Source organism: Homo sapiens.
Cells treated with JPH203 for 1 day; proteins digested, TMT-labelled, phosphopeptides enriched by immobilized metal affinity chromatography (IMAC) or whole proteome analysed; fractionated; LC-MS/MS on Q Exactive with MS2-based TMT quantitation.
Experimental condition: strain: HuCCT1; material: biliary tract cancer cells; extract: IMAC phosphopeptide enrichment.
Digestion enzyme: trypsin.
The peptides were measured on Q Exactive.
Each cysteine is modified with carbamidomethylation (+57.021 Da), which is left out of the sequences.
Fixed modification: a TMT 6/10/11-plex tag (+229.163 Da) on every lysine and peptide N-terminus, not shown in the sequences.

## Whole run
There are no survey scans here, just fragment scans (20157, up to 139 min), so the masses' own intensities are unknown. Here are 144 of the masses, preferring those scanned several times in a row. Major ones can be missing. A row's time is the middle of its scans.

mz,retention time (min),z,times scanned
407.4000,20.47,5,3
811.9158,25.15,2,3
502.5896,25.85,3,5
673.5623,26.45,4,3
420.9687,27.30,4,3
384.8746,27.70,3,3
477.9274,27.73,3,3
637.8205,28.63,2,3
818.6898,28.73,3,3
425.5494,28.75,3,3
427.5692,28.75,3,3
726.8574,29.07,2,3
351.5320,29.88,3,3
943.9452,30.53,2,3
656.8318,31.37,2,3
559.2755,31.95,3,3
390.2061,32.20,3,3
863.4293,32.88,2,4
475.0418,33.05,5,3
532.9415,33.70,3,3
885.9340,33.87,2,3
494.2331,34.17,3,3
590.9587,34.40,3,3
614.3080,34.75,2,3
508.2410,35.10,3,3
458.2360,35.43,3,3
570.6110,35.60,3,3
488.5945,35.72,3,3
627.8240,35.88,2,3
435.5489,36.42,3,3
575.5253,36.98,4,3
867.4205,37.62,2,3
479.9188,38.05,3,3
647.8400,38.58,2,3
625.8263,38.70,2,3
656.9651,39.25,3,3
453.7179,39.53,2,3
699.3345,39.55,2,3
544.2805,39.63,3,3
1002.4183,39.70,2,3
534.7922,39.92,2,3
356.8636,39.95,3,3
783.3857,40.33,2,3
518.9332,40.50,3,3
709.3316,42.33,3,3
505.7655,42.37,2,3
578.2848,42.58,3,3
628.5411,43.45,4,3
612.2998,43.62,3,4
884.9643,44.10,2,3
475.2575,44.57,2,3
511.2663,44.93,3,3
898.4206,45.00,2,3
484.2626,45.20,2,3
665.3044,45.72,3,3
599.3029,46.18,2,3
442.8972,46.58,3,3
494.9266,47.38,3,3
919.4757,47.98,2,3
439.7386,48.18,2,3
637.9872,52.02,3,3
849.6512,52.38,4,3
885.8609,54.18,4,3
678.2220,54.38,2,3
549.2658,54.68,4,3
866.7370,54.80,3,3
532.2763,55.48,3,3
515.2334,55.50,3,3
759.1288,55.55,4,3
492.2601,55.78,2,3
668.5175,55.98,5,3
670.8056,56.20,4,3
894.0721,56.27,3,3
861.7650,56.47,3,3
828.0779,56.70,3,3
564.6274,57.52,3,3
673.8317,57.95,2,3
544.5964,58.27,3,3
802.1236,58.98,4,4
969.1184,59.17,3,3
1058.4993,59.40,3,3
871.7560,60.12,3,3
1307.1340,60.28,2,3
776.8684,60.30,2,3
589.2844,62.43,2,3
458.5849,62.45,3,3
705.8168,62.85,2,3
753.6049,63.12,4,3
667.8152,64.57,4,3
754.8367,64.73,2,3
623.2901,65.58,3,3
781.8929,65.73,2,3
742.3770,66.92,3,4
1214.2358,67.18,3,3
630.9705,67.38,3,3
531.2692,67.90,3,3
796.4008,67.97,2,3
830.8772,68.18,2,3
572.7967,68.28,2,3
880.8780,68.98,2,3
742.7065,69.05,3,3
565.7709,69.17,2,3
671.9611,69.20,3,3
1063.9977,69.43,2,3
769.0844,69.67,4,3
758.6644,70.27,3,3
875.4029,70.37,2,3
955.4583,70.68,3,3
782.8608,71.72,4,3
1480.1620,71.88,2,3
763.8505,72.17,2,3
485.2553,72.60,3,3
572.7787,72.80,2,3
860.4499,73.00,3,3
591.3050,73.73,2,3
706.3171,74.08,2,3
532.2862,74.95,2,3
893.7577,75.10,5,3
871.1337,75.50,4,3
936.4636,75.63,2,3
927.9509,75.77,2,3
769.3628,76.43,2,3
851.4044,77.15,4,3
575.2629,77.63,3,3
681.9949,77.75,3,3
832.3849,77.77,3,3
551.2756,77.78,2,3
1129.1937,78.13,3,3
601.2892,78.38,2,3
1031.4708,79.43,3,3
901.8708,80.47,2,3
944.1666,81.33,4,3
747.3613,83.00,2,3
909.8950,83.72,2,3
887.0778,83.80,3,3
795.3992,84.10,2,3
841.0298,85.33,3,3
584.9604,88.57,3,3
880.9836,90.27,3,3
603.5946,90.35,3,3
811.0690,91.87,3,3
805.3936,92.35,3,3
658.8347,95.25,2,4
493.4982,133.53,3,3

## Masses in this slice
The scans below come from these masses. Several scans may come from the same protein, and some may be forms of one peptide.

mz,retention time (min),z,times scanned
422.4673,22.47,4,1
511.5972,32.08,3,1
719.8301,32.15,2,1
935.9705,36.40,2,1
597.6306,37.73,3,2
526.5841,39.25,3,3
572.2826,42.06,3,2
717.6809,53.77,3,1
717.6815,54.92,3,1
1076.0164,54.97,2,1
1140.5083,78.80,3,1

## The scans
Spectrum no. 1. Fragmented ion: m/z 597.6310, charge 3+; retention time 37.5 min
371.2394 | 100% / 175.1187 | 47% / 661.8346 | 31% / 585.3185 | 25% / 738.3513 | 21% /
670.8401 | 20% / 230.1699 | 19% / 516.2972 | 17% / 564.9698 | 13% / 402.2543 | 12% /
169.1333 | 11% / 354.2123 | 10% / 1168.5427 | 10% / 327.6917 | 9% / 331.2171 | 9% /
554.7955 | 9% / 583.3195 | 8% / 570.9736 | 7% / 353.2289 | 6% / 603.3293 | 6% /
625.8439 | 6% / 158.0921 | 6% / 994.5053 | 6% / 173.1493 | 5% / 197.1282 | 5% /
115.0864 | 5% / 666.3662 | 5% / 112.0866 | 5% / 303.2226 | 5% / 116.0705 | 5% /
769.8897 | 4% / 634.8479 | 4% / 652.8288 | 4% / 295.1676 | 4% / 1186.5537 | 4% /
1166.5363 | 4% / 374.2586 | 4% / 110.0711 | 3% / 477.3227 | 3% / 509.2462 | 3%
Sequence: TANS[Phospho]PGSGARPDPVR
Probability correct: 95%
Runners-up: none in contention
Peak annotations:
371.2394 | 100% <y3> / 175.1187 | 47% <y1> / 661.8346 | 31% <b12-H3PO4²⁺> / 585.3185 | 25% <b4-H3PO4> / 738.3513 | 21% <?> /
670.8401 | 20% <?> / 230.1699 | 19% <whole tag> / 516.2972 | 17% <b3> / 564.9698 | 13% <prec-H3PO4³⁺> / 402.2543 | 12% <b2> /
169.1333 | 11% <int PV-CO> / 354.2123 | 10% <y3-NH3> / 1168.5427 | 10% <?> / 327.6917 | 9% <?> / 331.2171 | 9% <b1> /
554.7955 | 9% <y11²⁺> / 583.3195 | 8% <y5> / 570.9736 | 7% <?> / 353.2289 | 6% <y3-H2O> / 603.3293 | 6% <?> /
625.8439 | 6% <?> / 158.0921 | 6% <y1-NH3> / 994.5053 | 6% <y10-NH3> / 173.1493 | 5% <?> / 197.1282 | 5% <int PV> /
115.0864 | 5% <?> / 666.3662 | 5% <?> / 112.0866 | 5% <imm R-NH3> / 303.2226 | 5% <a1> / 116.0705 | 5% <?> /
769.8897 | 4% <?> / 634.8479 | 4% <?> / 652.8288 | 4% <?> / 295.1676 | 4% <?> / 1186.5537 | 4% <?> /
1166.5363 | 4% <?> / 374.2586 | 4% <a2> / 110.0711 | 3% <?> / 477.3227 | 3% <?> / 509.2462 | 3% <?>

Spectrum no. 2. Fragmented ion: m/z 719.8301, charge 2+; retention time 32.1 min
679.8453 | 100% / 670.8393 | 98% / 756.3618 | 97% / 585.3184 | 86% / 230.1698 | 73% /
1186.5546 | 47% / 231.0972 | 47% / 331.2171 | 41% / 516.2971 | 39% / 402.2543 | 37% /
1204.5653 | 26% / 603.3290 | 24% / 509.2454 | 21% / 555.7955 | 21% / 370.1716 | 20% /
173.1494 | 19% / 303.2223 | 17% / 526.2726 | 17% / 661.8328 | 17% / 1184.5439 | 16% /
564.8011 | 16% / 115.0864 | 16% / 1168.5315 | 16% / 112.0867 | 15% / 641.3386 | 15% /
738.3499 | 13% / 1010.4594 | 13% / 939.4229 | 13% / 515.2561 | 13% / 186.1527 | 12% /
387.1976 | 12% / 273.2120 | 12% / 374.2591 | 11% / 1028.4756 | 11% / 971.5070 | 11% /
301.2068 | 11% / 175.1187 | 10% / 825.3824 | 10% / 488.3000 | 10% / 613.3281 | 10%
Relative to scan 1, this peptide measures about 352.23 Da lighter. Shared peaks include that scan's b1, b2 and b3. Moved by the same mass: scan 1's y5 to 231.0972 (y2 here).
Sequence: TANS[Phospho]PGSGARPD
Probability correct: 65%
Runners-up: TANSPGS[Phospho]GARPD [25%]
Peak annotations (first sequence):
679.8453 | 100% <?> / 670.8393 | 98% <prec-H3PO4²⁺> / 756.3618 | 97% <y8> / 585.3184 | 86% <b4-H3PO4> / 230.1698 | 73% <whole tag> /
1186.5546 | 47% <?> / 231.0972 | 47% <y2> / 331.2171 | 41% <b1> / 516.2971 | 39% <b3> / 402.2543 | 37% <b2> /
1204.5653 | 26% <?> / 603.3290 | 24% <?> / 509.2454 | 21% <?> / 555.7955 | 21% <b10-H3PO4²⁺> / 370.1716 | 20% <y3-NH3> /
173.1494 | 19% <?> / 303.2223 | 17% <a1> / 526.2726 | 17% <int PGSGAR> / 661.8328 | 17% <?> / 1184.5439 | 16% <?> /
564.8011 | 16% <?> / 115.0864 | 16% <?> / 1168.5315 | 16% <?> / 112.0867 | 15% <imm R-NH3> / 641.3386 | 15% <?> /
738.3499 | 13% <y8-H2O> / 1010.4594 | 13% <y11-H3PO4> / 939.4229 | 13% <y10-H3PO4> / 515.2561 | 13% <y5> / 186.1527 | 12% <?> /
387.1976 | 12% <y3> / 273.2120 | 12% <?> / 374.2591 | 11% <a2> / 1028.4756 | 11% <?> / 971.5070 | 11% <?> /
301.2068 | 11% <?> / 175.1187 | 10% <?> / 825.3824 | 10% <y9-H3PO4> / 488.3000 | 10% <a3> / 613.3281 | 10% <?>

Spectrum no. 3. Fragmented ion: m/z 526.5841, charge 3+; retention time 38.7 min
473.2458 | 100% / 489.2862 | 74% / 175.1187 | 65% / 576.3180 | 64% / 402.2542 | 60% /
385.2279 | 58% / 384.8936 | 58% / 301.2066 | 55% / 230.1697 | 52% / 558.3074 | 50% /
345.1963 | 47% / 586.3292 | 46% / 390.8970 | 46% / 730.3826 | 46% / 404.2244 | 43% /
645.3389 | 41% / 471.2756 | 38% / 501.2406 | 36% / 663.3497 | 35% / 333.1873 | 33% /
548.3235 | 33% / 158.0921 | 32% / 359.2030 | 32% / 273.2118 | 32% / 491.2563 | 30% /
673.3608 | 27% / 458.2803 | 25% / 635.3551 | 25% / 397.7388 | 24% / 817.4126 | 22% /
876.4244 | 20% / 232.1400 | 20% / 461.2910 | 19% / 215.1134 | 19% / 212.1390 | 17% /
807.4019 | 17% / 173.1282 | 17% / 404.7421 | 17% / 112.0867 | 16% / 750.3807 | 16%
Sequence: ATSSSSGSLS[Phospho]ATGR
Probability correct: 95%
Runners-up: none in contention
Peak annotations:
473.2458 | 100% <y5-H3PO4> / 489.2862 | 74% <b3> / 175.1187 | 65% <y1> / 576.3180 | 64% <b4> / 402.2542 | 60% <b2> /
385.2279 | 58% <?> / 384.8936 | 58% <?> / 301.2066 | 55% <b1> / 230.1697 | 52% <whole tag> / 558.3074 | 50% <b4-H2O> /
345.1963 | 47% <?> / 586.3292 | 46% <y6-H3PO4> / 390.8970 | 46% <?> / 730.3826 | 46% <y8-H3PO4> / 404.2244 | 43% <y4> /
645.3389 | 41% <b5-H2O> / 471.2756 | 38% <b3-H2O> / 501.2406 | 36% <?> / 663.3497 | 35% <b5> / 333.1873 | 33% <y3> /
548.3235 | 33% <a4> / 158.0921 | 32% <y1-NH3> / 359.2030 | 32% <?> / 273.2118 | 32% <a1> / 491.2563 | 30% <?> /
673.3608 | 27% <y7-H3PO4> / 458.2803 | 25% <?> / 635.3551 | 25% <a5> / 397.7388 | 24% <?> / 817.4126 | 22% <y9-H3PO4> /
876.4244 | 20% <b8-H2O> / 232.1400 | 20% <y2> / 461.2910 | 19% <a3> / 215.1134 | 19% <y2-NH3> / 212.1390 | 17% <?> /
807.4019 | 17% <b7> / 173.1282 | 17% <?> / 404.7421 | 17% <?> / 112.0867 | 16% <imm R-NH3> / 750.3807 | 16% <b6>

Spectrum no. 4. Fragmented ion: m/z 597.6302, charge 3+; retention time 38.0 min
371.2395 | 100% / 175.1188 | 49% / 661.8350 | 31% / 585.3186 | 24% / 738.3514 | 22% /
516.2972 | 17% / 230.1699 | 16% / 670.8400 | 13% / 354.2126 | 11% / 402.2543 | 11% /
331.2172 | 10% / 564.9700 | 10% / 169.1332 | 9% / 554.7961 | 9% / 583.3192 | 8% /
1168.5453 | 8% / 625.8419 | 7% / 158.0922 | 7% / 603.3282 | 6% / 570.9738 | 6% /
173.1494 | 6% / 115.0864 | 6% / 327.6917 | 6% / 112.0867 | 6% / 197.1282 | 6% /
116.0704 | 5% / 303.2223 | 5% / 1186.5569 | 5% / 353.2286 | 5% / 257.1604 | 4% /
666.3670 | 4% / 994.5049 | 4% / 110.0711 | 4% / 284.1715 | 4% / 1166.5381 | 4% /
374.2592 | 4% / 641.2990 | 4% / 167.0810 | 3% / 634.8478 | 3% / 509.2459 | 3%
Same precursor as scan 1. The peaks in common include scan 1's b1, b2, b3, y1, y3, y5 and y11²⁺.
Sequence: TANS[Phospho]PGSGARPDPVR
Probability correct: 95%
Runners-up: none in contention
Peak annotations:
371.2395 | 100% <y3> / 175.1188 | 49% <y1> / 661.8350 | 31% <b12-H3PO4²⁺> / 585.3186 | 24% <b4-H3PO4> / 738.3514 | 22% <?> /
516.2972 | 17% <b3> / 230.1699 | 16% <whole tag> / 670.8400 | 13% <?> / 354.2126 | 11% <y3-NH3> / 402.2543 | 11% <b2> /
331.2172 | 10% <b1> / 564.9700 | 10% <prec-H3PO4³⁺> / 169.1332 | 9% <int PV-CO> / 554.7961 | 9% <y11²⁺> / 583.3192 | 8% <y5> /
1168.5453 | 8% <?> / 625.8419 | 7% <?> / 158.0922 | 7% <y1-NH3> / 603.3282 | 6% <?> / 570.9738 | 6% <?> /
173.1494 | 6% <?> / 115.0864 | 6% <?> / 327.6917 | 6% <?> / 112.0867 | 6% <imm R-NH3> / 197.1282 | 6% <int PV> /
116.0704 | 5% <?> / 303.2223 | 5% <a1> / 1186.5569 | 5% <?> / 353.2286 | 5% <y3-H2O> / 257.1604 | 4% <y2-NH3> /
666.3670 | 4% <?> / 994.5049 | 4% <y10-NH3> / 110.0711 | 4% <?> / 284.1715 | 4% <?> / 1166.5381 | 4% <?> /
374.2592 | 4% <a2> / 641.2990 | 4% <?> / 167.0810 | 3% <?> / 634.8478 | 3% <?> / 509.2459 | 3% <?>

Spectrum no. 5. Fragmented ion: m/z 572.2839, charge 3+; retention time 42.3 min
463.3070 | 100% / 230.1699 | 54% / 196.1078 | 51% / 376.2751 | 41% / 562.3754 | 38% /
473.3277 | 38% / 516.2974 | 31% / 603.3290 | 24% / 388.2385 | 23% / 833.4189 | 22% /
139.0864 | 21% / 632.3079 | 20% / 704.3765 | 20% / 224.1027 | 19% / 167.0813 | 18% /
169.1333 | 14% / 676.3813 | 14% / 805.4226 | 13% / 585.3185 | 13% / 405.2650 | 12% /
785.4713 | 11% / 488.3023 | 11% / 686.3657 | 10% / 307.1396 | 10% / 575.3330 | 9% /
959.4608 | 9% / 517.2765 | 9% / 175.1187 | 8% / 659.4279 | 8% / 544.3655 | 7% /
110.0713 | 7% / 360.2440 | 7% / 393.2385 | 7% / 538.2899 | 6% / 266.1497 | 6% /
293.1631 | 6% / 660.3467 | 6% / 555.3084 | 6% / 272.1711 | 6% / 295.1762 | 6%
Sequence: ASEDTTSGS[Phospho]PPK
Probability correct: 45%
Runners-up: ASEDT[Phospho]TSGSPPK [15%]; ASEDTT[Phospho]SGSPPK [15%]; ASEDTTS[Phospho]GSPPK [10%]
Peak annotations (first sequence):
463.3070 | 100% <?> / 230.1699 | 54% <whole tag> / 196.1078 | 51% <?> / 376.2751 | 41% <y1> / 562.3754 | 38% <?> /
473.3277 | 38% <y2> / 516.2974 | 31% <?> / 603.3290 | 24% <?> / 388.2385 | 23% <b2> / 833.4189 | 22% <?> /
139.0864 | 21% <?> / 632.3079 | 20% <b4> / 704.3765 | 20% <?> / 224.1027 | 19% <?> / 167.0813 | 18% <?> /
169.1333 | 14% <?> / 676.3813 | 14% <?> / 805.4226 | 13% <?> / 585.3185 | 13% <?> / 405.2650 | 12% <?> /
785.4713 | 11% <?> / 488.3023 | 11% <?> / 686.3657 | 10% <?> / 307.1396 | 10% <?> / 575.3330 | 9% <?> /
959.4608 | 9% <?> / 517.2765 | 9% <b3> / 175.1187 | 8% <?> / 659.4279 | 8% <?> / 544.3655 | 7% <?> /
110.0713 | 7% <?> / 360.2440 | 7% <a2> / 393.2385 | 7% <?> / 538.2899 | 6% <?> / 266.1497 | 6% <?> /
293.1631 | 6% <?> / 660.3467 | 6% <?> / 555.3084 | 6% <?> / 272.1711 | 6% <?> / 295.1762 | 6% <?>

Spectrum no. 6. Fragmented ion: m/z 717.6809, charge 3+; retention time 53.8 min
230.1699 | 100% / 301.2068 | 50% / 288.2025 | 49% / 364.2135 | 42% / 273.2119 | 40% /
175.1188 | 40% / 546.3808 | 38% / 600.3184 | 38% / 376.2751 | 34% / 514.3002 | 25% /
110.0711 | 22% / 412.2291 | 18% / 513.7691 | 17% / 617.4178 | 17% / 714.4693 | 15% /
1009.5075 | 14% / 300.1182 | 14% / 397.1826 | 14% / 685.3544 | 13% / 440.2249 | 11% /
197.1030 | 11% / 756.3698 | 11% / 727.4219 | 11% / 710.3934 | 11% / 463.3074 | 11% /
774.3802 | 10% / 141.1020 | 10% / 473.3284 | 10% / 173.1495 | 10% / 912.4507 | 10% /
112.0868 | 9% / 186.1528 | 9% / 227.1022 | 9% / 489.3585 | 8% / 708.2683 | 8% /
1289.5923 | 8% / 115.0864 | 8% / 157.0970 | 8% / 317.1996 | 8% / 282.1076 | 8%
Sequence: APSDSSLGT[Phospho]PSDGRPELR
Probability correct: 65%
Runners-up: APSDS[Phospho]SLGTPSDGRPELR [15%]; APSDSS[Phospho]LGTPSDGRPELR [10%]
Peak annotations (first sequence):
230.1699 | 100% <whole tag> / 301.2068 | 50% <b1> / 288.2025 | 49% <y2> / 364.2135 | 42% <y6²⁺> / 273.2119 | 40% <a1> /
175.1188 | 40% <y1> / 546.3808 | 38% <?> / 600.3184 | 38% <b4> / 376.2751 | 34% <?> / 514.3002 | 25% <y4> /
110.0711 | 22% <?> / 412.2291 | 18% <?> / 513.7691 | 17% <y9²⁺> / 617.4178 | 17% <?> / 714.4693 | 15% <?> /
1009.5075 | 14% <y9-NH3> / 300.1182 | 14% <int PSD> / 397.1826 | 14% <?> / 685.3544 | 13% <?> / 440.2249 | 11% <int GRPE> /
197.1030 | 11% <?> / 756.3698 | 11% <b6-H2O> / 727.4219 | 11% <y6> / 710.3934 | 11% <y6-NH3> / 463.3074 | 11% <?> /
774.3802 | 10% <b6> / 141.1020 | 10% <?> / 473.3284 | 10% <?> / 173.1495 | 10% <?> / 912.4507 | 10% <y8-NH3> /
112.0868 | 9% <imm R-NH3> / 186.1528 | 9% <?> / 227.1022 | 9% <int PE> / 489.3585 | 8% <?> / 708.2683 | 8% <?> /
1289.5923 | 8% <?> / 115.0864 | 8% <?> / 157.0970 | 8% <?> / 317.1996 | 8% <?> / 282.1076 | 8% <int PSD-H2O>

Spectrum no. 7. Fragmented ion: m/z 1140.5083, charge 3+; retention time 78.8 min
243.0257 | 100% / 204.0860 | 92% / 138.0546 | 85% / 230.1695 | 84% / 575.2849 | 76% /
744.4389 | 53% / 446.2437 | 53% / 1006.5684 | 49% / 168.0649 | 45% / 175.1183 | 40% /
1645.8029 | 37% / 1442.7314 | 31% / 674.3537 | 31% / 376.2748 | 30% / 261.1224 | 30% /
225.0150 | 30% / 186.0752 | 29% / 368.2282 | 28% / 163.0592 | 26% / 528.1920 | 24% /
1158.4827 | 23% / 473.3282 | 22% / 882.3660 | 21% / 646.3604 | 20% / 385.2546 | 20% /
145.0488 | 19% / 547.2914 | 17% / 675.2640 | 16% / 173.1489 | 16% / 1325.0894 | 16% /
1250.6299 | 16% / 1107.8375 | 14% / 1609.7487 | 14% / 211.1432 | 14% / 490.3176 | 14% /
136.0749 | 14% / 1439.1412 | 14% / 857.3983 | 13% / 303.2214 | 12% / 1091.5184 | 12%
Sequence: TDEVPAGGS[Phospho]RSEAEDEDDEDYVPYVPLR
Probability correct: 45%
Runners-up: TDEVPAGGSRS[Phospho]EAEDEDDEDYVPYVPLR [45%]
Peak annotations (first sequence):
243.0257 | 100% <?> / 204.0860 | 92% <?> / 138.0546 | 85% <?> / 230.1695 | 84% <whole tag> / 575.2849 | 76% <b3> /
744.4389 | 53% <y6> / 446.2437 | 53% <b2> / 1006.5684 | 49% <y8> / 168.0649 | 45% <?> / 175.1183 | 40% <y1> /
1645.8029 | 37% <?> / 1442.7314 | 31% <?> / 674.3537 | 31% <b4> / 376.2748 | 30% <?> / 261.1224 | 30% <?> /
225.0150 | 30% <?> / 186.0752 | 29% <?> / 368.2282 | 28% <y3-NH3> / 163.0592 | 26% <?> / 528.1920 | 24% <?> /
1158.4827 | 23% <b20-H3PO4²⁺> / 473.3282 | 22% <?> / 882.3660 | 21% <?> / 646.3604 | 20% <a4> / 385.2546 | 20% <y3> /
145.0488 | 19% <?> / 547.2914 | 17% <a3> / 675.2640 | 16% <?> / 173.1489 | 16% <?> / 1325.0894 | 16% <?> /
1250.6299 | 16% <y10> / 1107.8375 | 14% <prec-H3PO4³⁺> / 1609.7487 | 14% <?> / 211.1432 | 14% <?> / 490.3176 | 14% <?> /
136.0749 | 14% <imm Y> / 1439.1412 | 14% <?> / 857.3983 | 13% <?> / 303.2214 | 12% <a1> / 1091.5184 | 12% <?>

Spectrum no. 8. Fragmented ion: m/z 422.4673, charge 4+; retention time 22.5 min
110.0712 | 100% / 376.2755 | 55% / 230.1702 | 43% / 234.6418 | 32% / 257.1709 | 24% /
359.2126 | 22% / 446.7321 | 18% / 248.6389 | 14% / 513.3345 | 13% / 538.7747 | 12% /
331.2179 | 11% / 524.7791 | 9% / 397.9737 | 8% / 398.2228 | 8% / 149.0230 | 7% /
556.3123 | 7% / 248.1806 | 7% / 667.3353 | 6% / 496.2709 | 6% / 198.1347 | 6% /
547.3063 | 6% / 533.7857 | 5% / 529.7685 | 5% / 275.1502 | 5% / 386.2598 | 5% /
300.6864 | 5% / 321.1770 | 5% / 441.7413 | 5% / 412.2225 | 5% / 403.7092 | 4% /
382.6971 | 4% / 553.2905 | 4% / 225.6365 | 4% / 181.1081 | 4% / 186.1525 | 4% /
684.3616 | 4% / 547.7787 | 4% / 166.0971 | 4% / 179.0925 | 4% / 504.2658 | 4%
Sequence: EHGNRS[Phospho]PSHK
Probability correct: 95%
Runners-up: none in contention
Peak annotations:
110.0712 | 100% <imm H> / 376.2755 | 55% <y1> / 230.1702 | 43% <whole tag> / 234.6418 | 32% <?> / 257.1709 | 24% <y2²⁺> /
359.2126 | 22% <b1> / 446.7321 | 18% <b6-H3PO4²⁺> / 248.6389 | 14% <b2²⁺> / 513.3345 | 13% <y2> / 538.7747 | 12% <b8-H3PO4²⁺> /
331.2179 | 11% <a1> / 524.7791 | 9% <?> / 397.9737 | 8% <prec-H3PO4⁴⁺> / 398.2228 | 8% <prec-H3PO4⁴⁺ M+1> / 149.0230 | 7% <?> /
556.3123 | 7% <?> / 248.1806 | 7% <?> / 667.3353 | 6% <b4> / 496.2709 | 6% <b2> / 198.1347 | 6% <?> /
547.3063 | 6% <y8-H3PO4²⁺> / 533.7857 | 5% <?> / 529.7685 | 5% <?> / 275.1502 | 5% <b5³⁺> / 386.2598 | 5% <?> /
300.6864 | 5% <y3²⁺> / 321.1770 | 5% <?> / 441.7413 | 5% <?> / 412.2225 | 5% <b5²⁺> / 403.7092 | 4% <b5-NH3²⁺> /
382.6971 | 4% <?> / 553.2905 | 4% <b3> / 225.6365 | 4% <?> / 181.1081 | 4% <?> / 186.1525 | 4% <?> /
684.3616 | 4% <?> / 547.7787 | 4% <?> / 166.0971 | 4% <?> / 179.0925 | 4% <?> / 504.2658 | 4% <?>

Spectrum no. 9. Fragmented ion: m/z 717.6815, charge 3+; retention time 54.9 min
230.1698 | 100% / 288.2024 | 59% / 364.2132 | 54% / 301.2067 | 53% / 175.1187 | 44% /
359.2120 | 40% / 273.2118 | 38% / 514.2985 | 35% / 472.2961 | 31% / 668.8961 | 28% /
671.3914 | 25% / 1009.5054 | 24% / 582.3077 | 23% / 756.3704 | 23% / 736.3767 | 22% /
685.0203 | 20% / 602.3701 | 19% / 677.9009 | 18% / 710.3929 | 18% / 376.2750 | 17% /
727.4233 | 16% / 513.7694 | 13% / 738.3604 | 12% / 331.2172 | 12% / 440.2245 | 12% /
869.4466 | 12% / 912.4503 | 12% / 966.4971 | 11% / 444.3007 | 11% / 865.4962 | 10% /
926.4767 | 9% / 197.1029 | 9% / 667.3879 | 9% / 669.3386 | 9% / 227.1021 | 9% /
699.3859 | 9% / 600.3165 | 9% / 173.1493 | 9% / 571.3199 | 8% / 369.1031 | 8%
Sequence: APS[Phospho]DSSLGTPSDGRPELR
Probability correct: 45%
Runners-up: APSDS[Phospho]SLGTPSDGRPELR [35%]; APSDSS[Phospho]LGTPSDGRPELR [15%]
Peak annotations (first sequence):
230.1698 | 100% <whole tag> / 288.2024 | 59% <y2> / 364.2132 | 54% <y6²⁺> / 301.2067 | 53% <b1> / 175.1187 | 44% <y1> /
359.2120 | 40% <?> / 273.2118 | 38% <a1> / 514.2985 | 35% <y4> / 472.2961 | 31% <?> / 668.8961 | 28% <?> /
671.3914 | 25% <?> / 1009.5054 | 24% <y9-NH3> / 582.3077 | 23% <b4-H3PO4> / 756.3704 | 23% <b6-H3PO4> / 736.3767 | 22% <y14²⁺> /
685.0203 | 20% <prec-H3PO4³⁺> / 602.3701 | 19% <?> / 677.9009 | 18% <?> / 710.3929 | 18% <y6-NH3> / 376.2750 | 17% <?> /
727.4233 | 16% <y6> / 513.7694 | 13% <y9²⁺> / 738.3604 | 12% <?> / 331.2172 | 12% <?> / 440.2245 | 12% <int GRPE> /
869.4466 | 12% <?> / 912.4503 | 12% <y8-NH3> / 966.4971 | 11% <?> / 444.3007 | 11% <?> / 865.4962 | 10% <?> /
926.4767 | 9% <b8-H3PO4> / 197.1029 | 9% <?> / 667.3879 | 9% <?> / 669.3386 | 9% <b5-H3PO4> / 227.1021 | 9% <int PE> /
699.3859 | 9% <?> / 600.3165 | 9% <?> / 173.1493 | 9% <?> / 571.3199 | 8% <?> / 369.1031 | 8% <?>

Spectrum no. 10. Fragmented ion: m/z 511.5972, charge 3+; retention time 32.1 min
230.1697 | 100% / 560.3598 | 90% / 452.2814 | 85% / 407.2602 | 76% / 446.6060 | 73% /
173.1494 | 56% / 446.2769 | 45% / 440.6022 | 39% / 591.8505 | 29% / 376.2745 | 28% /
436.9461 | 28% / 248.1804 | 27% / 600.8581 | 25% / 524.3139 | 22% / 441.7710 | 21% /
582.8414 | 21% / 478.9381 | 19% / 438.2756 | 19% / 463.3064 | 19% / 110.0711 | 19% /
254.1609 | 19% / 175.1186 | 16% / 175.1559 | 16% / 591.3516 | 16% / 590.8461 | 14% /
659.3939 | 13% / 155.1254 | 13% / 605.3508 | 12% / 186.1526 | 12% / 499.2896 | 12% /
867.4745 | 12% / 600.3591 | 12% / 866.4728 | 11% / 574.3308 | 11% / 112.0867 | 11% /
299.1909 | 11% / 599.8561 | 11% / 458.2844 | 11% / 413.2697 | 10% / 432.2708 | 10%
Sequence: S[Phospho]RS[Phospho]PRPSK
Probability correct: 99%
Runners-up: none in contention
Peak annotations:
230.1697 | 100% <whole tag> / 560.3598 | 90% <y3> / 452.2814 | 85% <?> / 407.2602 | 76% <y5²⁺> / 446.6060 | 73% <?> /
173.1494 | 56% <?> / 446.2769 | 45% <y2-NH3> / 440.6022 | 39% <?> / 591.8505 | 29% <?> / 376.2745 | 28% <y1> /
436.9461 | 28% <?> / 248.1804 | 27% <?> / 600.8581 | 25% <?> / 524.3139 | 22% <?> / 441.7710 | 21% <y6-H3PO4²⁺> /
582.8414 | 21% <?> / 478.9381 | 19% <prec-H3PO4³⁺> / 438.2756 | 19% <?> / 463.3064 | 19% <y2> / 110.0711 | 19% <?> /
254.1609 | 19% <?> / 175.1186 | 16% <?> / 175.1559 | 16% <?> / 591.3516 | 16% <?> / 590.8461 | 14% <?> /
659.3939 | 13% <?> / 155.1254 | 13% <?> / 605.3508 | 12% <?> / 186.1526 | 12% <?> / 499.2896 | 12% <?> /
867.4745 | 12% <?> / 600.3591 | 12% <?> / 866.4728 | 11% <?> / 574.3308 | 11% <?> / 112.0867 | 11% <imm R-NH3> /
299.1909 | 11% <?> / 599.8561 | 11% <?> / 458.2844 | 11% <?> / 413.2697 | 10% <?> / 432.2708 | 10% <?>

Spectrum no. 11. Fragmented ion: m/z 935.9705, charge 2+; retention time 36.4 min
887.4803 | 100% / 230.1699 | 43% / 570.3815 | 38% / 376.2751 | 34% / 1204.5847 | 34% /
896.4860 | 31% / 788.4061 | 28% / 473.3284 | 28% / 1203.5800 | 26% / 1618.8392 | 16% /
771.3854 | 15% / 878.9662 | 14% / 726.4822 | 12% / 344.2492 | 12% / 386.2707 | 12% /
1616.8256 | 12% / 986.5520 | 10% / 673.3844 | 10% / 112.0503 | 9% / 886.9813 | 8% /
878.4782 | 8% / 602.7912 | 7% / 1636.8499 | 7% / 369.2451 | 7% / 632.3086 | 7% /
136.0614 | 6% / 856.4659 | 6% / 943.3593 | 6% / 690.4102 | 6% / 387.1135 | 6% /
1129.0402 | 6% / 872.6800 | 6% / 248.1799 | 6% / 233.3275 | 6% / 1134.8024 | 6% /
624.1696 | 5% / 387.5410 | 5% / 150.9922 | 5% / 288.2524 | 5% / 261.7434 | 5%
Sequence: RASEDTTSGS[Phospho]PPK
Probability correct: 50%
Runners-up: RASEDT[Phospho]TSGSPPK [15%]; RASEDTTS[Phospho]GSPPK [15%]; RASEDTT[Phospho]SGSPPK [15%]
Peak annotations (first sequence):
887.4803 | 100% <?> / 230.1699 | 43% <whole tag> / 570.3815 | 38% <y3> / 376.2751 | 34% <y1> / 1204.5847 | 34% <b10-H3PO4 M+1> /
896.4860 | 31% <?> / 788.4061 | 28% <b5> / 473.3284 | 28% <y2> / 1203.5800 | 26% <b10-H3PO4> / 1618.8392 | 16% <?> /
771.3854 | 15% <b5-NH3> / 878.9662 | 14% <?> / 726.4822 | 12% <?> / 344.2492 | 12% <?> / 386.2707 | 12% <b1> /
1616.8256 | 12% <?> / 986.5520 | 10% <?> / 673.3844 | 10% <b4> / 112.0503 | 9% <?> / 886.9813 | 8% <prec-H3PO4²⁺> /
878.4782 | 8% <?> / 602.7912 | 7% <?> / 1636.8499 | 7% <?> / 369.2451 | 7% <?> / 632.3086 | 7% <?> /
136.0614 | 6% <?> / 856.4659 | 6% <?> / 943.3593 | 6% <?> / 690.4102 | 6% <?> / 387.1135 | 6% <?> /
1129.0402 | 6% <?> / 872.6800 | 6% <?> / 248.1799 | 6% <?> / 233.3275 | 6% <?> / 1134.8024 | 6% <?> /
624.1696 | 5% <?> / 387.5410 | 5% <?> / 150.9922 | 5% <?> / 288.2524 | 5% <?> / 261.7434 | 5% <?>

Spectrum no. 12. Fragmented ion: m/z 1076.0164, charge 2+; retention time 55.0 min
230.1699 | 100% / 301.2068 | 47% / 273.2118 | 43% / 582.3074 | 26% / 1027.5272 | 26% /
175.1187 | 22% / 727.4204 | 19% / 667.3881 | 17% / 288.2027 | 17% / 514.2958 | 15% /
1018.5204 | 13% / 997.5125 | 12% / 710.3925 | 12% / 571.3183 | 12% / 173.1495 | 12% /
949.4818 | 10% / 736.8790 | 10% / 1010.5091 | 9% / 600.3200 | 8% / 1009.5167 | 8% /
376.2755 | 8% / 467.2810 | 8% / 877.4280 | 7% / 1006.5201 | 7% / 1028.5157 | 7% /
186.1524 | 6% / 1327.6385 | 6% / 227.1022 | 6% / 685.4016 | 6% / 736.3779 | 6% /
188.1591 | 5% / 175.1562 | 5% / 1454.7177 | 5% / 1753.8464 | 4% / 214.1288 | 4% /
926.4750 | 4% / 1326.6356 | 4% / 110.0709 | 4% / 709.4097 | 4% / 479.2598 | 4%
Sequence: APS[Phospho]DSSLGTPSDGRPELR
Probability correct: 95%
Runners-up: none in contention
Peak annotations:
230.1699 | 100% <whole tag> / 301.2068 | 47% <b1> / 273.2118 | 43% <a1> / 582.3074 | 26% <b4-H3PO4> / 1027.5272 | 26% <b9-H3PO4> /
175.1187 | 22% <y1> / 727.4204 | 19% <y6> / 667.3881 | 17% <?> / 288.2027 | 17% <y2> / 514.2958 | 15% <y4> /
1018.5204 | 13% <?> / 997.5125 | 12% <?> / 710.3925 | 12% <y6-NH3> / 571.3183 | 12% <?> / 173.1495 | 12% <?> /
949.4818 | 10% <?> / 736.8790 | 10% <?> / 1010.5091 | 9% <?> / 600.3200 | 8% <?> / 1009.5167 | 8% <?> /
376.2755 | 8% <?> / 467.2810 | 8% <b3-H3PO4> / 877.4280 | 7% <?> / 1006.5201 | 7% <?> / 1028.5157 | 7% <?> /
186.1524 | 6% <?> / 1327.6385 | 6% <b12-H3PO4 M+1> / 227.1022 | 6% <int PE> / 685.4016 | 6% <?> / 736.3779 | 6% <y14²⁺> /
188.1591 | 5% <?> / 175.1562 | 5% <?> / 1454.7177 | 5% <y14-NH3> / 1753.8464 | 4% <?> / 214.1288 | 4% <int GR> /
926.4750 | 4% <b8-H3PO4> / 1326.6356 | 4% <b12-H3PO4> / 110.0709 | 4% <?> / 709.4097 | 4% <y6-H2O> / 479.2598 | 4% <?>

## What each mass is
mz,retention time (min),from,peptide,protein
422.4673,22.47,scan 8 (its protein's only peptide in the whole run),EHGNRS[Phospho]PSHK,ZBTB38 (rests on one peptide)
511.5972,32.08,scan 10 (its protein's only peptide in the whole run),S[Phospho]RS[Phospho]PRPSK,CWC25 (rests on one peptide)
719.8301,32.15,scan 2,TANS[Phospho]PGSGARPD (site uncertain),DDX10
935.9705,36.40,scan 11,RASEDTTSGS[Phospho]PPK (site uncertain),API5
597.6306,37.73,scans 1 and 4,TANS[Phospho]PGSGARPDPVR,DDX10
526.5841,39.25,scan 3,ATSSSSGSLS[Phospho]ATGR,LMNB2
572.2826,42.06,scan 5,ASEDTTSGS[Phospho]PPK (site uncertain),API5
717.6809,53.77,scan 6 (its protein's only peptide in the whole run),APSDSSLGT[Phospho]PSDGRPELR (site uncertain),TRIP10 (rests on one peptide)
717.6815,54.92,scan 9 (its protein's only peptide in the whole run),APS[Phospho]DSSLGTPSDGRPELR (site uncertain),TRIP10 (rests on one peptide)
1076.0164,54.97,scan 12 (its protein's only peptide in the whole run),APS[Phospho]DSSLGTPSDGRPELR,TRIP10 (rests on one peptide)
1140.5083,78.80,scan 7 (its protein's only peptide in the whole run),TDEVPAGGS[Phospho]RSEAEDEDDEDYVPYVPLR (site uncertain),DDX41 (rests on one peptide)

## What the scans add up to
- Scans 1, 2 and 4: 2 peptides of Probable ATP-dependent RNA helicase DDX10 (DDX10, Q13206). These scans cover residues 4-18 of its 875 residues.
- Scans 5 and 11: 2 peptides of Apoptosis inhibitor 5 (API5, Q9BZZ5). These scans cover residues 455-467 of its 524 residues.